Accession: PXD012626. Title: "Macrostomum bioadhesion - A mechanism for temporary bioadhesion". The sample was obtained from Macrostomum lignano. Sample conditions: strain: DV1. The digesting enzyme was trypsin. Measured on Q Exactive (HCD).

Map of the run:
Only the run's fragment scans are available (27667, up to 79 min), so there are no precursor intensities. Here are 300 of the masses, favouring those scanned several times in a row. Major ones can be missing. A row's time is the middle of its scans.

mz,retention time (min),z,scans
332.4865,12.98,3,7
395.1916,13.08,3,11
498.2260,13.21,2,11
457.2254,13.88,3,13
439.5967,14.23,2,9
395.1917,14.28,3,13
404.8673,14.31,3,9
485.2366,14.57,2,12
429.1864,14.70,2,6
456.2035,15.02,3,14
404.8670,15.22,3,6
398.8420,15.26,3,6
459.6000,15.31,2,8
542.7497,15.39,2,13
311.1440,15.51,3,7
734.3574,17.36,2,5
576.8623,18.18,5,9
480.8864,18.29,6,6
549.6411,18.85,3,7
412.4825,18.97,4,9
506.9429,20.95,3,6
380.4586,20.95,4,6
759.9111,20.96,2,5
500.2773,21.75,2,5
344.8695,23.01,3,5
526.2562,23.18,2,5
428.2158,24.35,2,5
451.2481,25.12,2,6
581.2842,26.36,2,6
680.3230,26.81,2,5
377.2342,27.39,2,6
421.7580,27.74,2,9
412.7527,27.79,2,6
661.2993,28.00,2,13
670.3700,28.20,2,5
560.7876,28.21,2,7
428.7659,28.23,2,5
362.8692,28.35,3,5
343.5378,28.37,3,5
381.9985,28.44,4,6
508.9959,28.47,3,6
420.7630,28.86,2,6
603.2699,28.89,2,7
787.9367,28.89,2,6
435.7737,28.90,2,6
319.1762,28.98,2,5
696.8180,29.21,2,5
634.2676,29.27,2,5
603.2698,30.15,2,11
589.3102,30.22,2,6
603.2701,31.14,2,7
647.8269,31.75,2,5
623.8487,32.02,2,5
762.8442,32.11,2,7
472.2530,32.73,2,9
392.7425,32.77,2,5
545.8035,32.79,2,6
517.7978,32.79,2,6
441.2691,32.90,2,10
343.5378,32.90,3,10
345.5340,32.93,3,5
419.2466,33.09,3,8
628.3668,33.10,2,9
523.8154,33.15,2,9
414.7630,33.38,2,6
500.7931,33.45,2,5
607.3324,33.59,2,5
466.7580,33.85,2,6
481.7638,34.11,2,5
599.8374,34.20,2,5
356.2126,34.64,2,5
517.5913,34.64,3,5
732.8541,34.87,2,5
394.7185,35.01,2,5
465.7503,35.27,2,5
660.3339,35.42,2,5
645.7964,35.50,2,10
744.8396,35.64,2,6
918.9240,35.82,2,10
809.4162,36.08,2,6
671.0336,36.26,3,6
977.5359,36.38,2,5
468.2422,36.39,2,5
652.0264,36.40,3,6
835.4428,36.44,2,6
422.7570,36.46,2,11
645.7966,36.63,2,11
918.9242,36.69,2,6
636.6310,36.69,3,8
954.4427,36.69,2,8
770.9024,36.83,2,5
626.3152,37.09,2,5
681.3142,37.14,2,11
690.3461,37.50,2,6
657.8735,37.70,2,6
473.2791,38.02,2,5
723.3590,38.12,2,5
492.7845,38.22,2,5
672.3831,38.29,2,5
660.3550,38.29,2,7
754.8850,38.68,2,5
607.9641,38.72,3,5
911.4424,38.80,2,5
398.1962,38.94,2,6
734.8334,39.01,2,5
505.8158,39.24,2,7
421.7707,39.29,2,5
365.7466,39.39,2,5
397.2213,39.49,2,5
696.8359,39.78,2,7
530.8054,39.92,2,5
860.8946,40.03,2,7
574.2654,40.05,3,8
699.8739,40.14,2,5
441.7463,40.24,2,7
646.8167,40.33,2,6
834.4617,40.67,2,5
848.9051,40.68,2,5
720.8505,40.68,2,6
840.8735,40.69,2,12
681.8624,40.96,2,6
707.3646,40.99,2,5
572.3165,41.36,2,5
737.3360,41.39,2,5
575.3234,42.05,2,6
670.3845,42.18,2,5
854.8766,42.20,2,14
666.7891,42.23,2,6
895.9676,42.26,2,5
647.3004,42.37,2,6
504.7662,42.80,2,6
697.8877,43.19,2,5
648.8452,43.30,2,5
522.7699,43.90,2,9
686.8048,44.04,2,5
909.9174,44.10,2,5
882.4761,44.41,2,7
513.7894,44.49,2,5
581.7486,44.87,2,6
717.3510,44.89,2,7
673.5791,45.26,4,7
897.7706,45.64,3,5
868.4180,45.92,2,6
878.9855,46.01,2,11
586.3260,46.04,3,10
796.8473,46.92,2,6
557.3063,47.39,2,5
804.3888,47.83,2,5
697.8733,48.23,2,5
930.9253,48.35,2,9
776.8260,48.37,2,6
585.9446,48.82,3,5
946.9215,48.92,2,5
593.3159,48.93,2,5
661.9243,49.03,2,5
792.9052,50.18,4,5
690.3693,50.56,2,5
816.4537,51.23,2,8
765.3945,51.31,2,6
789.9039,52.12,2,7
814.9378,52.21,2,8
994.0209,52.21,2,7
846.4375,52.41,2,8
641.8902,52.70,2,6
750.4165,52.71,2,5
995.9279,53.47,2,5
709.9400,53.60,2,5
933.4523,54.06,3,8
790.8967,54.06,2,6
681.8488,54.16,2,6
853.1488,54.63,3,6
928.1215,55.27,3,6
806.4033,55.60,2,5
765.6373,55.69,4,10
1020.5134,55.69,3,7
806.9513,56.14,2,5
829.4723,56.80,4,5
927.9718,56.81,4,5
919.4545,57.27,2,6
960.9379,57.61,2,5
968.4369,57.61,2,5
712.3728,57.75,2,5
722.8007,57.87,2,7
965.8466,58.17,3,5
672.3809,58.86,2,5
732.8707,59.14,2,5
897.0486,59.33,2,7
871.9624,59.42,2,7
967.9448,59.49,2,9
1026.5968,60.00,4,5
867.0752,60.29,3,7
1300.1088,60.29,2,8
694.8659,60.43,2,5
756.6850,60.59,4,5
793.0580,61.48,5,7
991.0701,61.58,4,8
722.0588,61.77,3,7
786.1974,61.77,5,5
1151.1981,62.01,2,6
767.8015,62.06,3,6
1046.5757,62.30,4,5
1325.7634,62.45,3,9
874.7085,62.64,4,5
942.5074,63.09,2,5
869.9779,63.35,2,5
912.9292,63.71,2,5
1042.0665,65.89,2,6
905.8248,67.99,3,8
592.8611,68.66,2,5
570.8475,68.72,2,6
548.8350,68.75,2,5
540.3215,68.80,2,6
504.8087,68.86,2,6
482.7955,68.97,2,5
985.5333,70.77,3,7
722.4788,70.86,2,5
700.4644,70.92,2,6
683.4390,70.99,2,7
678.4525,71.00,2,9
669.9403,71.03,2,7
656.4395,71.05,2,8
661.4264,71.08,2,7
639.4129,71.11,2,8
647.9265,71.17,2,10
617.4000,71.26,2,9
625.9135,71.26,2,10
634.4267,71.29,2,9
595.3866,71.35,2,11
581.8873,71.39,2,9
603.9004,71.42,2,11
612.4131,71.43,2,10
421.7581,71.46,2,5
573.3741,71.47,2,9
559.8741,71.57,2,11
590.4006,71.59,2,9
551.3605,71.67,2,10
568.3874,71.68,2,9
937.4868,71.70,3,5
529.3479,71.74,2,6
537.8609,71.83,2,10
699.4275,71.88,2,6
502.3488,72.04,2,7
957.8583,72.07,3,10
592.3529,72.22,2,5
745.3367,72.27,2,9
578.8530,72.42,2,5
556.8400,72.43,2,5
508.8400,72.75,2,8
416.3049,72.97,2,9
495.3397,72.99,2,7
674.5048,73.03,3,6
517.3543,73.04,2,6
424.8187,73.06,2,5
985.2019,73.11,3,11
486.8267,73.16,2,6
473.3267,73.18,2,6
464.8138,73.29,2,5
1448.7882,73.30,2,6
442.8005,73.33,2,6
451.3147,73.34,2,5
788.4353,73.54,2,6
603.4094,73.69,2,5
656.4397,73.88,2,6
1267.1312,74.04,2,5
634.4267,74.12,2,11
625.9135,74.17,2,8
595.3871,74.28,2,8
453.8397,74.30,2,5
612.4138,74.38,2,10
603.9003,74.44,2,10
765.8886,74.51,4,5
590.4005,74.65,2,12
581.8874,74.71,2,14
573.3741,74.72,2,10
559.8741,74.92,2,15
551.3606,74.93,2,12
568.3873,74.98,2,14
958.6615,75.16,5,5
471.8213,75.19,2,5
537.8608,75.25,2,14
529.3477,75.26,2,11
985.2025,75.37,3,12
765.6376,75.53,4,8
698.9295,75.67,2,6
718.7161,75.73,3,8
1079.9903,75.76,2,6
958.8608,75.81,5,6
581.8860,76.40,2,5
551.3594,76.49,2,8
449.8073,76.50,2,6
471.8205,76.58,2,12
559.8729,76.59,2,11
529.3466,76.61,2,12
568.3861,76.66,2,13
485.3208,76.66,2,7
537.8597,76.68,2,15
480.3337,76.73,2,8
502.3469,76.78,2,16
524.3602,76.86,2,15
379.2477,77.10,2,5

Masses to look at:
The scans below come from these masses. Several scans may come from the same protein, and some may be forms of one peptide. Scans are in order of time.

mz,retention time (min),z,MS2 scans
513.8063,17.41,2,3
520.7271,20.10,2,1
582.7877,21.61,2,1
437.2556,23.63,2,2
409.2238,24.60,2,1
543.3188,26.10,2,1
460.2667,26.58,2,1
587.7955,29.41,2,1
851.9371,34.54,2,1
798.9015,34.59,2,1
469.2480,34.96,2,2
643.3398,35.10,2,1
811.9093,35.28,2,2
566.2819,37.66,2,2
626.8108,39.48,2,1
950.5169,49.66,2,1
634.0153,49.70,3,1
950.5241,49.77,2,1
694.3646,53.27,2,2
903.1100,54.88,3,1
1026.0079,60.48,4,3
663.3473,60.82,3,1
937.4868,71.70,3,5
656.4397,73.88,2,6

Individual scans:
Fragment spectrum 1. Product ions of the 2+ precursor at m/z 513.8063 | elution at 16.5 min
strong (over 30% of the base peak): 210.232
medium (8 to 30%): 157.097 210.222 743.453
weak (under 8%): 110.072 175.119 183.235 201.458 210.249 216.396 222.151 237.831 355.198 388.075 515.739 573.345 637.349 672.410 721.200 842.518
Peaks accounted for:
- y(1) +R, 175.12
- y(5), 573.35
- y(6) +V, 672.41
- y(7) +A, 743.45
- y(8) +V, 842.52
- b(4), 355.20
- a(2), 157.10
Matches: {"SPVAVQAAKR": "strong"}
From: Delta(3,5)-Delta(2,4)-dienoyl-CoA isomerase, mitochondrial (A0A1I8GEP4)

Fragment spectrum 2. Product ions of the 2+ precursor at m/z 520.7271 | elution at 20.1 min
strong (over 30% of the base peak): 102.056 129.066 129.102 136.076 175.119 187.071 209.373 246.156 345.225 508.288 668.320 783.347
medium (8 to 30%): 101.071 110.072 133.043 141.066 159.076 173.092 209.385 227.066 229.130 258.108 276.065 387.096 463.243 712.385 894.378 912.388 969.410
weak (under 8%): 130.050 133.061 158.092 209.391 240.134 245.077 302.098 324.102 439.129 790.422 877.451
Peaks accounted for:
- y(1) +R, 175.12
- y(2) +A, 246.16
- y(3) +V, 345.23
- y(4) +Y, 508.29
- y(5) +C(+57.02), 668.32
- y(6) +D, 783.35
- y(7) +E, 912.39
- y(8) +G, 969.41
- b(2) +AG, 129.07
- b(3) +E, 258.11
- y(1)-NH3, 158.09
- y(2)-NH3, 229.13
- y(7)-H2O, 894.38
- a(2), 101.07
- internal-GE-CO, 159.08
- internal-GE, 187.07
- internal-ED-H2O, 227.07
- internal-ED, 245.08
- internal-DC(+57.02), 276.07
- internal-GED, 302.10
- internal-C(+57.02)Y, 324.10
- internal-DC(+57.02)Y, 439.13
- E immonium, 102.06
- C(cam) immonium, 133.04
- Y immonium, 136.08
Matches: {"AGEDC(+57.02)YVAR": "very strong"}
From: Uncharacterized protein (BOX15_Mlig012514g1, A0A267FQT9)

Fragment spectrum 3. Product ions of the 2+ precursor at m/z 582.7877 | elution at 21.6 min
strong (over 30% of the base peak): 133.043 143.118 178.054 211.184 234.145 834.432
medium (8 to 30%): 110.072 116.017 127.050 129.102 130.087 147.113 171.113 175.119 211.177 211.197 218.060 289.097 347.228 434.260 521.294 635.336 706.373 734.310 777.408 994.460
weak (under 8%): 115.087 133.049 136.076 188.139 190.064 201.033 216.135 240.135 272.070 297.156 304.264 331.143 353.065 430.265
Peaks accounted for:
- y(1) +K, 147.11
- y(2) +S, 234.15
- y(3) +I, 347.23
- y(4) +S, 434.26
- y(5) +S, 521.29
- y(6) +N, 635.34
- y(7) +A, 706.37
- y(8) +A, 777.41
- y(9) +G, 834.43
- y(10) +C(+57.02), 994.46
- b(2) +GL, 171.11
- b(3) +C(+57.02), 331.14
- y(1)-H2O, 129.10
- y(1)-NH3, 130.09
- y(2)-H2O, 216.14
- a(2), 143.12
- internal-C(+57.02)G-CO, 190.06
- internal-C(+57.02)G, 218.06
- internal-C(+57.02)GA, 289.10
- C(cam) immonium, 133.04
Matches: {"GLC(+57.02)GAANSSISK": "very strong"}
From: Uncharacterized protein (BOX15_Mlig007242g1, A0A267GDQ4)

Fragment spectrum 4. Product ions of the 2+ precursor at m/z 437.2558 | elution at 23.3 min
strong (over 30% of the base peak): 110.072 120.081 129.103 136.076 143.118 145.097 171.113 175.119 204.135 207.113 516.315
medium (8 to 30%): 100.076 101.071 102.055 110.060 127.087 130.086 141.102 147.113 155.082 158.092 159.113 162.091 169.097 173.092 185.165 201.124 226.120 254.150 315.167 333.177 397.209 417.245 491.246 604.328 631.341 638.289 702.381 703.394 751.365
Peaks accounted for:
- y(1) +K, 147.11
- y(2) +G, 204.14
- y(3) +E, 333.18
- y(5) +SA, 491.25
- y(6) +L, 604.33
- y(7) +V, 703.39
- b(2) +VA, 171.11
- y(1)-H2O, 129.10
- y(1)-NH3, 130.09
- y(3)-H2O, 315.17
- a(2), 143.12
- E immonium, 102.06
Matches: {"VAVLSAEGK": "strong"}
From: Delta(3,5)-Delta(2,4)-dienoyl-CoA isomerase, mitochondrial (A0A1I8GEP4)
Likely co-fragmented peptide: ATADVLER (2+, m/z 437.74): b(2) 173.09, y(1) 175.12, y(3) 417.25, y(4) 516.32, y(5) 631.34, y(6) 702.38

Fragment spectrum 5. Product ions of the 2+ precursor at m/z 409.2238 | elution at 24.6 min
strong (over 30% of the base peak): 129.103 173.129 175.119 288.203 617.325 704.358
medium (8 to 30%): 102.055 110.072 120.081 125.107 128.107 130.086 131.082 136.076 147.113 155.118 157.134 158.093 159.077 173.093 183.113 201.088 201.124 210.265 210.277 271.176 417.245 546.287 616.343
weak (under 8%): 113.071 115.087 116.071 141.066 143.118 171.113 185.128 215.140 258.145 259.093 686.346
Peaks accounted for:
- y(1) +R, 175.12
- y(2) +L, 288.20
- y(3) +E, 417.25
- y(4) +E, 546.29
- y(5) +A, 617.33
- y(6) +S, 704.36
- b(2) +LS, 201.12
- y(1)-NH3, 158.09
- y(2)-NH3, 271.18
- y(6)-H2O, 686.35
- b(2)-H2O, 183.11
- a(2), 173.13
- internal-SA-CO, 131.08
- internal-SA-H2O, 141.07
- internal-SA, 159.08
- internal-AE-CO, 173.09
- internal-AE, 201.09
- internal-EE, 259.09
- E immonium, 102.06
Matches: {"LSAEELR": "very strong"}
From: Late embryogenesis abundant protein (A0A1I8JBV7)

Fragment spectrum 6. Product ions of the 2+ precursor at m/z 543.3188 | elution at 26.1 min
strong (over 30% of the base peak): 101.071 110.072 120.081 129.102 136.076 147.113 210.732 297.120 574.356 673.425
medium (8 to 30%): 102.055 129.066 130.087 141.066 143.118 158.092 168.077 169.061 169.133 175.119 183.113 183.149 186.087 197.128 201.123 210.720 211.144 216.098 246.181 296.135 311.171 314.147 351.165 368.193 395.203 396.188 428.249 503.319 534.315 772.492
Peaks accounted for:
- y(1) +K, 147.11
- y(2) +V, 246.18
- y(5) +GSL, 503.32
- y(6) +A, 574.36
- y(7) +V, 673.43
- y(8) +V, 772.49
- b(2) +QG, 186.09
- b(3) +Q, 314.15
- y(1)-H2O, 129.10
- y(1)-NH3, 130.09
- b(2)-H2O, 168.08
- b(2)-NH3, 169.06
- b(3)-H2O, 296.14
- b(3)-NH3, 297.12
- b(4)-H2O, 395.20
- b(4)-NH3, 396.19
- a(1), 101.07
- a(2), 158.09
- p-H2O++, 534.32
- internal-AG, 129.07
- internal-SL-H2O, 183.11
- internal-SL, 201.12
- internal-AGS, 216.10
Matches: {"QGQVVAGSLVK": "very strong"}
From: Late embryogenesis abundant protein (A0A1I8JBV7)

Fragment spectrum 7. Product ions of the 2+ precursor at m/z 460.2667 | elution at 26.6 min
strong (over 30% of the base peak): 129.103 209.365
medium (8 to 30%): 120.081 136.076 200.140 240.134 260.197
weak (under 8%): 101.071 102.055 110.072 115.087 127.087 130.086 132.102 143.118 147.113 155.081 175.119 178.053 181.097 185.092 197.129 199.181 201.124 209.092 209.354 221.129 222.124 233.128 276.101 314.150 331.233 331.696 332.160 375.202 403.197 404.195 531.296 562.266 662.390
Peaks accounted for:
- y(1) +L, 132.10
- y(2) +K, 260.20
- y(3) +A, 331.23
- y(6) +PSF, 662.39
- y(6)++, 331.70
- b(2)-H2O, 240.13
- a(1), 102.06
- F immonium, 120.08
Matches: {"EKPSFAKL": "moderate"}
From: Delta(3,5)-Delta(2,4)-dienoyl-CoA isomerase, mitochondrial (A0A1I8GEP4), if the peptide is right

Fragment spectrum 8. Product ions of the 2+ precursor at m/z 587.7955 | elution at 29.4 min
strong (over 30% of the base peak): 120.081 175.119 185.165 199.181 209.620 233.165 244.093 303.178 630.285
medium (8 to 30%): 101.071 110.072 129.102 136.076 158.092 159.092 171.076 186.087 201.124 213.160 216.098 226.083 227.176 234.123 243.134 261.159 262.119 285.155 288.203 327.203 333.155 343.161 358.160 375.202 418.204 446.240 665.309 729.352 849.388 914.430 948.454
Peaks accounted for:
- y(1) +R, 175.12
- y(2) +Q, 303.18
- y(3) +D, 418.20
- y(5) +PD, 630.29
- y(6) +V, 729.35
- y(8) +NA, 914.43
- b(2) +LF, 261.16
- b(3) +N, 375.20
- b(4) +A, 446.24
- y(1)-NH3, 158.09
- a(2), 233.17
- internal-NA, 186.09
- internal-DQ-CO, 216.10
- internal-FN-CO, 234.12
- internal-DQ, 244.09
- internal-FN, 262.12
- internal-NAV, 285.16
- internal-FNA, 333.16
- Q immonium, 101.07
- F immonium, 120.08
Matches: {"LFNAVPDDQR": "very strong"}
From: Uncharacterized protein (BOX15_Mlig005896g1, A0A267EKH6)

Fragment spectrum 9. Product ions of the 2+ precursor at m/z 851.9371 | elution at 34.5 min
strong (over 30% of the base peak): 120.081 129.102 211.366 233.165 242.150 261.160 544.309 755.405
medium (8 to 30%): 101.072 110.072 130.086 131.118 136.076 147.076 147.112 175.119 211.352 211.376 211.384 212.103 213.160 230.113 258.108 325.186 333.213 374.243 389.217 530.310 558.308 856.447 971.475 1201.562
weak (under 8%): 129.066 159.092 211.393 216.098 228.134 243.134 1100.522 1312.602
Peaks accounted for:
- y(1) +K, 147.11
- y(3) +SV, 333.21
- y(5) +PN, 544.31
- y(7) +PN, 755.41
- y(8) +T, 856.45
- y(9) +D, 971.48
- y(10) +E, 1100.52
- y(11) +T, 1201.56
- b(2) +LF, 261.16
- b(3) +I, 374.24
- y(1)-H2O, 129.10
- y(1)-NH3, 130.09
- y(12)-NH3, 1312.60
- a(2), 233.17
- internal-PN, 212.10
- internal-QT, 230.11
- internal-IQ, 242.15
- internal-FIQ, 389.22
- Q immonium, 101.07
- F immonium, 120.08
Matches: {"LFIQTEDTPNPNSVK": "very strong"}
From: NFU1 iron-sulfur cluster scaffold homolog, mitochondrial (BOX15_Mlig009280g1, A0A267E6F0)

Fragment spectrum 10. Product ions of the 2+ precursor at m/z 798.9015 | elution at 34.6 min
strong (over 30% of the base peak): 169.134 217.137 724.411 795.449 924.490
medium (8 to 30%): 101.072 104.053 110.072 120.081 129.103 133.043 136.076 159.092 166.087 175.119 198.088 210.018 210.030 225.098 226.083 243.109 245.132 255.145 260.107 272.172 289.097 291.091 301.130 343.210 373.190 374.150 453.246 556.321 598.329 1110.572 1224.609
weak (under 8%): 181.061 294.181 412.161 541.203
Peaks accounted for:
- y(1) +R, 175.12
- y(2) +P, 272.17
- y(3) +A, 343.21
- y(6) +GGV, 556.32
- y(8) +PA, 724.41
- y(9) +A, 795.45
- y(10) +E, 924.49
- y(11) +W, 1110.57
- y(12) +N, 1224.61
- b(2) +IM, 245.13
- b(3) +Q, 373.19
- y(2)-NH3, 255.15
- a(2), 217.14
- internal-QN, 243.11
- internal-MQ, 260.11
- internal-NW, 301.13
- internal-MQN, 374.15
- internal-PAGGVA, 453.25
- Q immonium, 101.07
- M immonium, 104.05
- W immonium, 159.09
Matches: {"IMQNWEAPAGGVAPR": "very strong"}
From: 40S ribosomal protein S3 (BOX15_Mlig008787g1, A0A267F0E0)

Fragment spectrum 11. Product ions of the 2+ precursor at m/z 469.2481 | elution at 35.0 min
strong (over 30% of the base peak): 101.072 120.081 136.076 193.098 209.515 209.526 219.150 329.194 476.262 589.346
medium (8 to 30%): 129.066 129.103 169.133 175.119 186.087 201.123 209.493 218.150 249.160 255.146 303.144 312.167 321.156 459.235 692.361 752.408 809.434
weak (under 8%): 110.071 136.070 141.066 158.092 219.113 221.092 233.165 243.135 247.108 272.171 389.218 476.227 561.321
Peaks accounted for:
- y(1) +R, 175.12
- y(2) +P, 272.17
- y(3) +G, 329.19
- y(4) +F, 476.26
- y(5) +L, 589.35
- y(6) +Y, 752.41
- y(7) +G, 809.43
- b(2) +GA, 129.07
- b(3) +G, 186.09
- y(2)-NH3, 255.15
- y(3)-NH3, 312.17
- y(4)-NH3, 459.24
- a(2), 101.07
- a(3), 158.09
- internal-GY-CO, 193.10
- internal-GY, 221.09
- F immonium, 120.08
- Y immonium, 136.08
Matches: {"GAGYLFGPR": "very strong"}
From: Uncharacterized protein (BOX15_Mlig005896g1, A0A267EKH6)

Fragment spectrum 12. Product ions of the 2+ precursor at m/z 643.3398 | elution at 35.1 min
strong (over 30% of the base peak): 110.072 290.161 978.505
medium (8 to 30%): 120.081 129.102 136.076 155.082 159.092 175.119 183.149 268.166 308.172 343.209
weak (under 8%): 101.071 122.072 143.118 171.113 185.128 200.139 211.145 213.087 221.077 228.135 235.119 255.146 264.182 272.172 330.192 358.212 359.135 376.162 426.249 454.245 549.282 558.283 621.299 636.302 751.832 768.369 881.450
Peaks accounted for:
- y(1) +R, 175.12
- y(2) +P, 272.17
- y(3) +A, 343.21
- y(5) +YD, 621.30
- y(6) +F, 768.37
- y(7) +L, 881.45
- y(8) +P, 978.51
- y(9)++ +H, 558.28
- b(2) +GL, 171.11
- b(3) +H, 308.17
- y(2)-NH3, 255.15
- y(9)-H2O++, 549.28
- b(3)-H2O, 290.16
- a(2), 143.12
- internal-PL-CO, 183.15
- internal-PL, 211.15
- internal-HP, 235.12
- internal-PLF, 358.21
- internal-PLFYD, 636.30
- H immonium, 110.07
- F immonium, 120.08
- Y immonium, 136.08
Matches: {"GLHPLFYDAPR": "very strong"}
From: Pyruvate kinase (BOX15_Mlig009984g1, A0A267F274)

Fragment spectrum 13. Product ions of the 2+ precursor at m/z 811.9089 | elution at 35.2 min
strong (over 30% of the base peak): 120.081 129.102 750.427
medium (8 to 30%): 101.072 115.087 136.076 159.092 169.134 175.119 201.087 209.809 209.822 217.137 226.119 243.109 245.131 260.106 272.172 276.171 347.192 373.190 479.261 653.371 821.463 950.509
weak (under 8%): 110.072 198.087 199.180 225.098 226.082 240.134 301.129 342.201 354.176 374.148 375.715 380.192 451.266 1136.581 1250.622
Peaks accounted for:
- y(1) +R, 175.12
- y(2) +P, 272.17
- y(7), 653.37
- y(8) +P, 750.43
- y(8)++, 375.72
- y(9) +A, 821.46
- y(10) +E, 950.51
- y(11) +W, 1136.58
- y(12) +N, 1250.62
- b(2) +IM, 245.13
- b(3) +Q, 373.19
- a(2), 217.14
- internal-MQN, 374.15
- internal-PPGGA, 380.19
- internal-PPGGAV, 479.26
- Q immonium, 101.07
- W immonium, 159.09
Matches: {"IMQNWEAPPGGAVPR": "very strong"}
From: a variant or close relative of 40S ribosomal protein S3 (BOX15_Mlig008787g1, A0A267F0E0)

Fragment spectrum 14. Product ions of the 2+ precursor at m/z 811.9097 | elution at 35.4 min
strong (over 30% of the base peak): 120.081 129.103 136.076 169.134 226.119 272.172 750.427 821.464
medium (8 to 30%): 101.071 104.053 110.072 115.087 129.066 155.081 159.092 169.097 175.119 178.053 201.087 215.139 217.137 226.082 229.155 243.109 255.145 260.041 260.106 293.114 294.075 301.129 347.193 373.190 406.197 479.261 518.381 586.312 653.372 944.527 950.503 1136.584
Same precursor as scan 13 and at about the same time. Shared peaks include that scan's b(3), y(1), y(2), y(7), y(8), y(9), y(10) and y(11).
Peaks accounted for:
- y(1) +R, 175.12
- y(2) +P, 272.17
- y(7), 653.37
- y(8) +P, 750.43
- y(9) +A, 821.46
- y(10) +E, 950.50
- y(11) +W, 1136.58
- b(3) +IMQ, 373.19
- y(2)-NH3, 255.15
- a(2), 217.14
- internal-PPGGAV, 479.26
- Q immonium, 101.07
- M immonium, 104.05
- W immonium, 159.09
Matches: {"IMQNWEAPPGGAVPR": "very strong"}
From: a variant or close relative of 40S ribosomal protein S3 (BOX15_Mlig008787g1, A0A267F0E0)

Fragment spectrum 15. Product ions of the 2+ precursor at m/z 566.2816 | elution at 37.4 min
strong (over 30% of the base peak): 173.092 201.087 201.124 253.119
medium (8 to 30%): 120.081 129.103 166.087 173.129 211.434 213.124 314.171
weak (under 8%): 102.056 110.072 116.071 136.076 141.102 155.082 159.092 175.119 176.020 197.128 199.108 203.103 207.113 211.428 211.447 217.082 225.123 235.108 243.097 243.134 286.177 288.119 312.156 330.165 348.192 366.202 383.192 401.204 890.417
Peaks accounted for: no assignments
Matches: no peptide assigned

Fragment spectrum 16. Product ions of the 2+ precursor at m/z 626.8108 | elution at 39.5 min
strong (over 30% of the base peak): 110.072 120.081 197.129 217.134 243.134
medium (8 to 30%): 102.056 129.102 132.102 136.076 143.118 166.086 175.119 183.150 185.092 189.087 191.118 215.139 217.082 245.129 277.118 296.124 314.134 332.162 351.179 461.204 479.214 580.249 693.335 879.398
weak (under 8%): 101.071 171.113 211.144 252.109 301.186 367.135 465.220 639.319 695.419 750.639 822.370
Peaks accounted for:
- y(1) +L, 132.10
- b(3) +VNH, 351.18
- b(4) +N, 465.22
- b(5) +D, 580.25
- b(6) +I, 693.34
- b(7) +E, 822.37
- b(8) +G, 879.40
- y(2)-H2O, 243.13
- internal-HND, 367.14
- E immonium, 102.06
- H immonium, 110.07
Matches: {"VNHNDIEGIEL": "very strong"}
From: Uncharacterized protein (BOX15_Mlig012514g1, A0A267FQT9)

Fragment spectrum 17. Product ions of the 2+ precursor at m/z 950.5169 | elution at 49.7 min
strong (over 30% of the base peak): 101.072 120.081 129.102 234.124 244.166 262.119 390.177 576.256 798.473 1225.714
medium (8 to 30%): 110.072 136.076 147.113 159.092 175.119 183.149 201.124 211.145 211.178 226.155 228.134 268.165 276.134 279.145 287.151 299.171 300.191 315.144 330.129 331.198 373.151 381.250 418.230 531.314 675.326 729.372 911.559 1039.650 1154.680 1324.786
Peaks accounted for:
- y(1) +K, 147.11
- y(2) +P, 244.17
- y(3) +S, 331.20
- y(4) +S, 418.23
- y(5) +L, 531.31
- y(8) +PAV, 798.47
- y(9) +L, 911.56
- y(10) +K, 1039.65
- y(11) +D, 1154.68
- y(12) +A, 1225.71
- y(13) +V, 1324.79
- b(2) +NF, 262.12
- b(3) +Q, 390.18
- b(4) +W, 576.26
- b(5) +V, 675.33
- y(1)-H2O, 129.10
- y(2)-H2O, 226.16
- b(3)-NH3, 373.15
- a(2), 234.12
- internal-LP-CO, 183.15
- internal-LS, 201.12
- internal-LP, 211.15
- internal-PAV, 268.17
- internal-FQ, 276.13
- internal-QW-CO, 287.15
- internal-VLS, 300.19
- internal-QW, 315.14
- internal-LPAV, 381.25
- Q immonium, 101.07
- F immonium, 120.08
- W immonium, 159.09
Matches: {"NFQWVADKLPAVLSSPK": "very strong"}
From: Uncharacterized protein (BOX15_Mlig010991g1, A0A267FJ24)

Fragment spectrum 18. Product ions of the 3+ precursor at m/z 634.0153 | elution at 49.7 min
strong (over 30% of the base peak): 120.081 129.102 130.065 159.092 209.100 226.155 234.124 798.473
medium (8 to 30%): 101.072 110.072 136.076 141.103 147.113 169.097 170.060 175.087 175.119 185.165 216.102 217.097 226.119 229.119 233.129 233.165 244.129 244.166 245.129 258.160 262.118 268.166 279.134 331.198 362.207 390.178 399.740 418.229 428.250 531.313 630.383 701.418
The same neutral mass as scan 17, at another charge and at about the same time. Shared peaks include scan 17's b(2), b(3), y(1), y(2), y(3), y(4), y(5) and y(8).
Peaks accounted for:
- y(1) +K, 147.11
- y(2) +P, 244.17
- y(3) +S, 331.20
- y(4) +S, 418.23
- y(5) +L, 531.31
- y(6) +V, 630.38
- y(7) +A, 701.42
- y(8) +P, 798.47
- y(8)++, 399.74
- b(2) +NF, 262.12
- b(3) +Q, 390.18
- y(1)-H2O, 129.10
- y(2)-H2O, 226.16
- a(2), 234.12
- internal-PA-CO, 141.10
- internal-PA, 169.10
- internal-DK, 244.13
- internal-PAV, 268.17
- internal-ADKL, 428.25
- Q immonium, 101.07
- F immonium, 120.08
- W immonium, 159.09
Matches: {"NFQWVADKLPAVLSSPK": "very strong"}
From: Uncharacterized protein (BOX15_Mlig010991g1, A0A267FJ24)

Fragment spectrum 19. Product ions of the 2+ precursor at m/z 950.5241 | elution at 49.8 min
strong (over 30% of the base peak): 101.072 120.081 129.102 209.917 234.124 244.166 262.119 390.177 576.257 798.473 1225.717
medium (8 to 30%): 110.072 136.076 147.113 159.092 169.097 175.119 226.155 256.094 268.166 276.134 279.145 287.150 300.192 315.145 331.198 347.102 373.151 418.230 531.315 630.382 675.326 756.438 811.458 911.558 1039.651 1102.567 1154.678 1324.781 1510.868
The same neutral mass as scan 18, in a different charge state and at about the same time. Shared peaks include scan 18's b(3), y(1), y(2), y(3), y(4), y(5), y(6) and y(8).
Peaks accounted for:
- y(1) +K, 147.11
- y(2) +P, 244.17
- y(3) +S, 331.20
- y(4) +S, 418.23
- y(5) +L, 531.32
- y(6) +V, 630.38
- y(8) +PA, 798.47
- y(9) +L, 911.56
- y(10) +K, 1039.65
- y(11) +D, 1154.68
- y(12) +A, 1225.72
- y(13) +V, 1324.78
- y(14) +W, 1510.87
- b(2) +NF, 262.12
- b(3) +Q, 390.18
- b(4) +W, 576.26
- b(5) +V, 675.33
- b(9), 1102.57
- y(1)-H2O, 129.10
- y(2)-H2O, 226.16
- y(15)-NH3++, 811.46
- b(3)-NH3, 373.15
- a(2), 234.12
- internal-PA, 169.10
- internal-PAV, 268.17
- internal-FQ, 276.13
- internal-QW-CO, 287.15
- internal-VLS, 300.19
- internal-QW, 315.15
- Q immonium, 101.07
- F immonium, 120.08
- W immonium, 159.09
Matches: {"NFQWVADKLPAVLSSPK": "very strong"}
From: Uncharacterized protein (BOX15_Mlig010991g1, A0A267FJ24)

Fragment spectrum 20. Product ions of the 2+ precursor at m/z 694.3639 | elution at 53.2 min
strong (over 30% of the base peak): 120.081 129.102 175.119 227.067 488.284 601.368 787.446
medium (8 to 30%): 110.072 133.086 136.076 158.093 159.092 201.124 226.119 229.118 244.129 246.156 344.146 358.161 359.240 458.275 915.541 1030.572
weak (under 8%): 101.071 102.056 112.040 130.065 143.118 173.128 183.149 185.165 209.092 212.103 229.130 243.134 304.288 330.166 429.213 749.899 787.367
Peaks accounted for:
- y(1) +R, 175.12
- y(2) +A, 246.16
- y(3) +I, 359.24
- y(4) +E, 488.28
- y(5) +I, 601.37
- y(6) +W, 787.45
- y(7) +K, 915.54
- y(7)++, 458.28
- y(8) +D, 1030.57
- b(3) +(+42.01)-SDL, 358.16
- b(6) +DKW, 787.37
- y(1)-NH3, 158.09
- y(2)-NH3, 229.13
- b(2)-H2O, 227.07
- a(1), 102.06
- a(3), 330.17
- internal-DL-CO, 201.12
- internal-DL, 229.12
- internal-IE, 243.13
- internal-DK, 244.13
- internal-DLD, 344.15
- internal-WIE, 429.21
- W immonium, 159.09
Matches: {"(+42.01)-SDLDKWIEIAR": "very strong"}
From: Uncharacterized protein (BOX15_Mlig005896g1, A0A267EKH6)

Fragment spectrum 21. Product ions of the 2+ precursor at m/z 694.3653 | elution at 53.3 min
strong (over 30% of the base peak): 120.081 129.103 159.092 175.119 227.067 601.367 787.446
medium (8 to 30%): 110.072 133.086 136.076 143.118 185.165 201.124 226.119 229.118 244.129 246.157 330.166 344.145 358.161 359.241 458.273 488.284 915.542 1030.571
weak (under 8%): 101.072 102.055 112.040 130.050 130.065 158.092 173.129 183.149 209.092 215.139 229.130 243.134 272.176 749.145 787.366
The same precursor as scan 20 and at about the same time. Recurring here: that scan's y(2), y(3), y(4), y(5), y(6), y(7), y(7)++ and y(8).
Peaks accounted for:
- y(1) +R, 175.12
- y(2) +A, 246.16
- y(3) +I, 359.24
- y(4) +E, 488.28
- y(5) +I, 601.37
- y(6) +W, 787.45
- y(7) +K, 915.54
- y(7)++, 458.27
- y(8) +D, 1030.57
- b(1) +(+42.01)-S, 130.05
- b(3) +DL, 358.16
- b(6) +DKW, 787.37
- y(1)-NH3, 158.09
- y(2)-NH3, 229.13
- b(2)-H2O, 227.07
- a(1), 102.06
- a(3), 330.17
- internal-DL-CO, 201.12
- internal-IE-CO, 215.14
- internal-DL, 229.12
- internal-IE, 243.13
- internal-DK, 244.13
- internal-DLD, 344.15
- W immonium, 159.09
Matches: {"(+42.01)-SDLDKWIEIAR": "very strong"}
From: Uncharacterized protein (BOX15_Mlig005896g1, A0A267EKH6)

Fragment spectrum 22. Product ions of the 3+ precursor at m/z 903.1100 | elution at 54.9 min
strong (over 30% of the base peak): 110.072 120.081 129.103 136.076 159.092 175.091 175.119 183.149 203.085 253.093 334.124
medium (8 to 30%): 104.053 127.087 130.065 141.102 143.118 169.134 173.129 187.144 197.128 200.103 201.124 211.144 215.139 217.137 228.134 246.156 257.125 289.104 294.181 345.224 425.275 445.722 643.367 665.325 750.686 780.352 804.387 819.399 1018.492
Peaks accounted for:
- y(1) +R, 175.12
- y(2) +A, 246.16
- y(3) +V, 345.22
- y(7), 804.39
- b(2) +DH, 253.09
- b(8), 819.40
- b(9)++ +A, 445.72
- b(10) +Q, 1018.49
- internal-NAA, 257.13
- M immonium, 104.05
- H immonium, 110.07
Matches: {"DHPVAEGLAQIAAENAAMLQSEDVAR selected as M+1": "strong"}
From: Delta(3,5)-Delta(2,4)-dienoyl-CoA isomerase, mitochondrial (A0A1I8GEP4)

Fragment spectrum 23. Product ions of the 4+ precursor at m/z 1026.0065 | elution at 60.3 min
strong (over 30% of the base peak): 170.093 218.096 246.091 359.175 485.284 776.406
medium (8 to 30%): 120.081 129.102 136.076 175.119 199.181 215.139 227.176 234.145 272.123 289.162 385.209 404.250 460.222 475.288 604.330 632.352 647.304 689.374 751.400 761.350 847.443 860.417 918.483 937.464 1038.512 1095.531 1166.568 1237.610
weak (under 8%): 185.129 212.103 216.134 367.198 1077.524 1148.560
Peaks accounted for: no assignments
Matches: none found

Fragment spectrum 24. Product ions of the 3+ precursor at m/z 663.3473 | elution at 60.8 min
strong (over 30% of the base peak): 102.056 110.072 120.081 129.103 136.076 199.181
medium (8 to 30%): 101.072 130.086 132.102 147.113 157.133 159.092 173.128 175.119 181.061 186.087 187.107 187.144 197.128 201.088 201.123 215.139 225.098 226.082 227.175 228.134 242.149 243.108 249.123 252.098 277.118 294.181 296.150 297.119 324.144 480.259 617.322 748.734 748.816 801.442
Peaks accounted for:
- y(1) +K, 147.11
- y(2) +F, 294.18
- y(3) +W, 480.26
- y(4) +H, 617.32
- y(6) +AL, 801.44
- b(2) +LL, 227.18
- y(1)-H2O, 129.10
- y(1)-NH3, 130.09
- a(2), 199.18
- internal-NA, 186.09
- internal-AE, 201.09
- internal-LQ, 242.15
- internal-QN, 243.11
- internal-EF-CO, 249.12
- internal-EF, 277.12
- internal-HW-CO, 296.15
- internal-HW, 324.14
- Q immonium, 101.07
- E immonium, 102.06
- H immonium, 110.07
- F immonium, 120.08
- W immonium, 159.09
Matches: {"LLQNAEFEELALHWFK": "strong"}
From: PIK helical domain-containing protein (A0A1I8IHF5)

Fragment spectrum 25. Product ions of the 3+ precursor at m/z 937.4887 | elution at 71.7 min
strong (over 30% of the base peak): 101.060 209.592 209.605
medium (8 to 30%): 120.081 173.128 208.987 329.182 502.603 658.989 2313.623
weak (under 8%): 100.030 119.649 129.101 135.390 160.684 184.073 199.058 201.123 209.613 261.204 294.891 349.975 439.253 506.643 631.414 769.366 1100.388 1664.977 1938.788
Peaks accounted for: no assignments
Matches: no reliable match

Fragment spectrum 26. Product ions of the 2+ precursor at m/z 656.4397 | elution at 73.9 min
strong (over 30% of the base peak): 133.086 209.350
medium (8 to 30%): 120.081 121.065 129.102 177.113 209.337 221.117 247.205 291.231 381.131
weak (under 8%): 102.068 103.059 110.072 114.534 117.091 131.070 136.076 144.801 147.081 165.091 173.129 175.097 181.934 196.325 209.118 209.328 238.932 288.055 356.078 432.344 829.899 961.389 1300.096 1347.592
Peaks accounted for: no assignments
Matches: none found

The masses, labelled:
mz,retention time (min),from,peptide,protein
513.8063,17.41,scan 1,SPVAVQAAKR,"Delta(3,5)-Delta(2,4)-dienoyl-CoA isomerase, mitochondrial (A0A1I8GEP4)"
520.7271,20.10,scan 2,AGEDC(+57.02)YVAR,Uncharacterized protein (A0A267FQT9)
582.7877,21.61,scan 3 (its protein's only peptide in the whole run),GLC(+57.02)GAANSSISK,Uncharacterized protein (A0A267GDQ4) (rests on one peptide)
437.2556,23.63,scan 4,VAVLSAEGK,"Delta(3,5)-Delta(2,4)-dienoyl-CoA isomerase, mitochondrial (A0A1I8GEP4)"
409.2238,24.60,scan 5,LSAEELR,Late embryogenesis abundant protein (A0A1I8JBV7)
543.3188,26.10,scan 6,QGQVVAGSLVK,Late embryogenesis abundant protein (A0A1I8JBV7)
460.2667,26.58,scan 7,EKPSFAKL (uncertain),"Delta(3,5)-Delta(2,4)-dienoyl-CoA isomerase, mitochondrial (A0A1I8GEP4), if the peptide is right"
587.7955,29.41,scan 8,LFNAVPDDQR,Uncharacterized protein (A0A267EKH6)
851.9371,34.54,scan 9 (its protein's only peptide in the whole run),LFIQTEDTPNPNSVK,"NFU1 iron-sulfur cluster scaffold homolog, mitochondrial (A0A267E6F0) (rests on one peptide)"
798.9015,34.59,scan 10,IMQNWEAPAGGVAPR,40S ribosomal protein S3 (A0A267F0E0)
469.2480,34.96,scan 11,GAGYLFGPR,Uncharacterized protein (A0A267EKH6)
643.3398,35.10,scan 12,GLHPLFYDAPR,Pyruvate kinase (A0A267F274)
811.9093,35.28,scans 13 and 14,IMQNWEAPPGGAVPR,a variant or close relative of 40S ribosomal protein S3 (A0A267F0E0)
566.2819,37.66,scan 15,unlabelled,-
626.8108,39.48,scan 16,VNHNDIEGIEL,Uncharacterized protein (A0A267FQT9)
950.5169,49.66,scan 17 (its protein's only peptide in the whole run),NFQWVADKLPAVLSSPK,Uncharacterized protein (A0A267FJ24) (rests on one peptide)
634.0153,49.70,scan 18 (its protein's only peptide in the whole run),NFQWVADKLPAVLSSPK,Uncharacterized protein (A0A267FJ24) (rests on one peptide)
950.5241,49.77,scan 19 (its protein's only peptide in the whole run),NFQWVADKLPAVLSSPK,Uncharacterized protein (A0A267FJ24) (rests on one peptide)
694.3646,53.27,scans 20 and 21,(+42.01)-SDLDKWIEIAR,Uncharacterized protein (A0A267EKH6)
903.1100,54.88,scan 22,DHPVAEGLAQIAAENAAMLQSEDVAR selected as M+1,"Delta(3,5)-Delta(2,4)-dienoyl-CoA isomerase, mitochondrial (A0A1I8GEP4)"
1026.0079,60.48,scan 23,unlabelled,-
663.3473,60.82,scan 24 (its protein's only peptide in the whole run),LLQNAEFEELALHWFK,PIK helical domain-containing protein (A0A1I8IHF5) (rests on one peptide)
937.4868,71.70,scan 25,unlabelled,-
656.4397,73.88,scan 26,"probably a PEG-type polymer or detergent, one of a series with steps of C2H4O",-

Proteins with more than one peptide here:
- Scans 1, 4 and 22: 3 peptides of Delta(3,5)-Delta(2,4)-dienoyl-CoA isomerase, mitochondrial (A0A1I8GEP4). These scans cover residues 91-99, 256-265 and 272-297 of its 313 residues. Scan 7 may belong here too.
- Scans 2 and 16: 2 peptides of Uncharacterized protein (BOX15_Mlig012514g1, A0A267FQT9). These scans cover residues 4-14 and 33-41 of its 158 residues.
- Scans 5 and 6: 2 peptides of Late embryogenesis abundant protein (A0A1I8JBV7). These scans cover residues 39-45 and 60-70 of its 107 residues.
- Scans 8, 11, 20 and 21: 3 peptides of Uncharacterized protein (BOX15_Mlig005896g1, A0A267EKH6). These scans cover residues 2-12, 209-217 and 282-291 of its 303 residues.
- Scans 10, 13 and 14: 2 peptides of 40S ribosomal protein S3 (BOX15_Mlig008787g1, A0A267F0E0) or of its close relatives.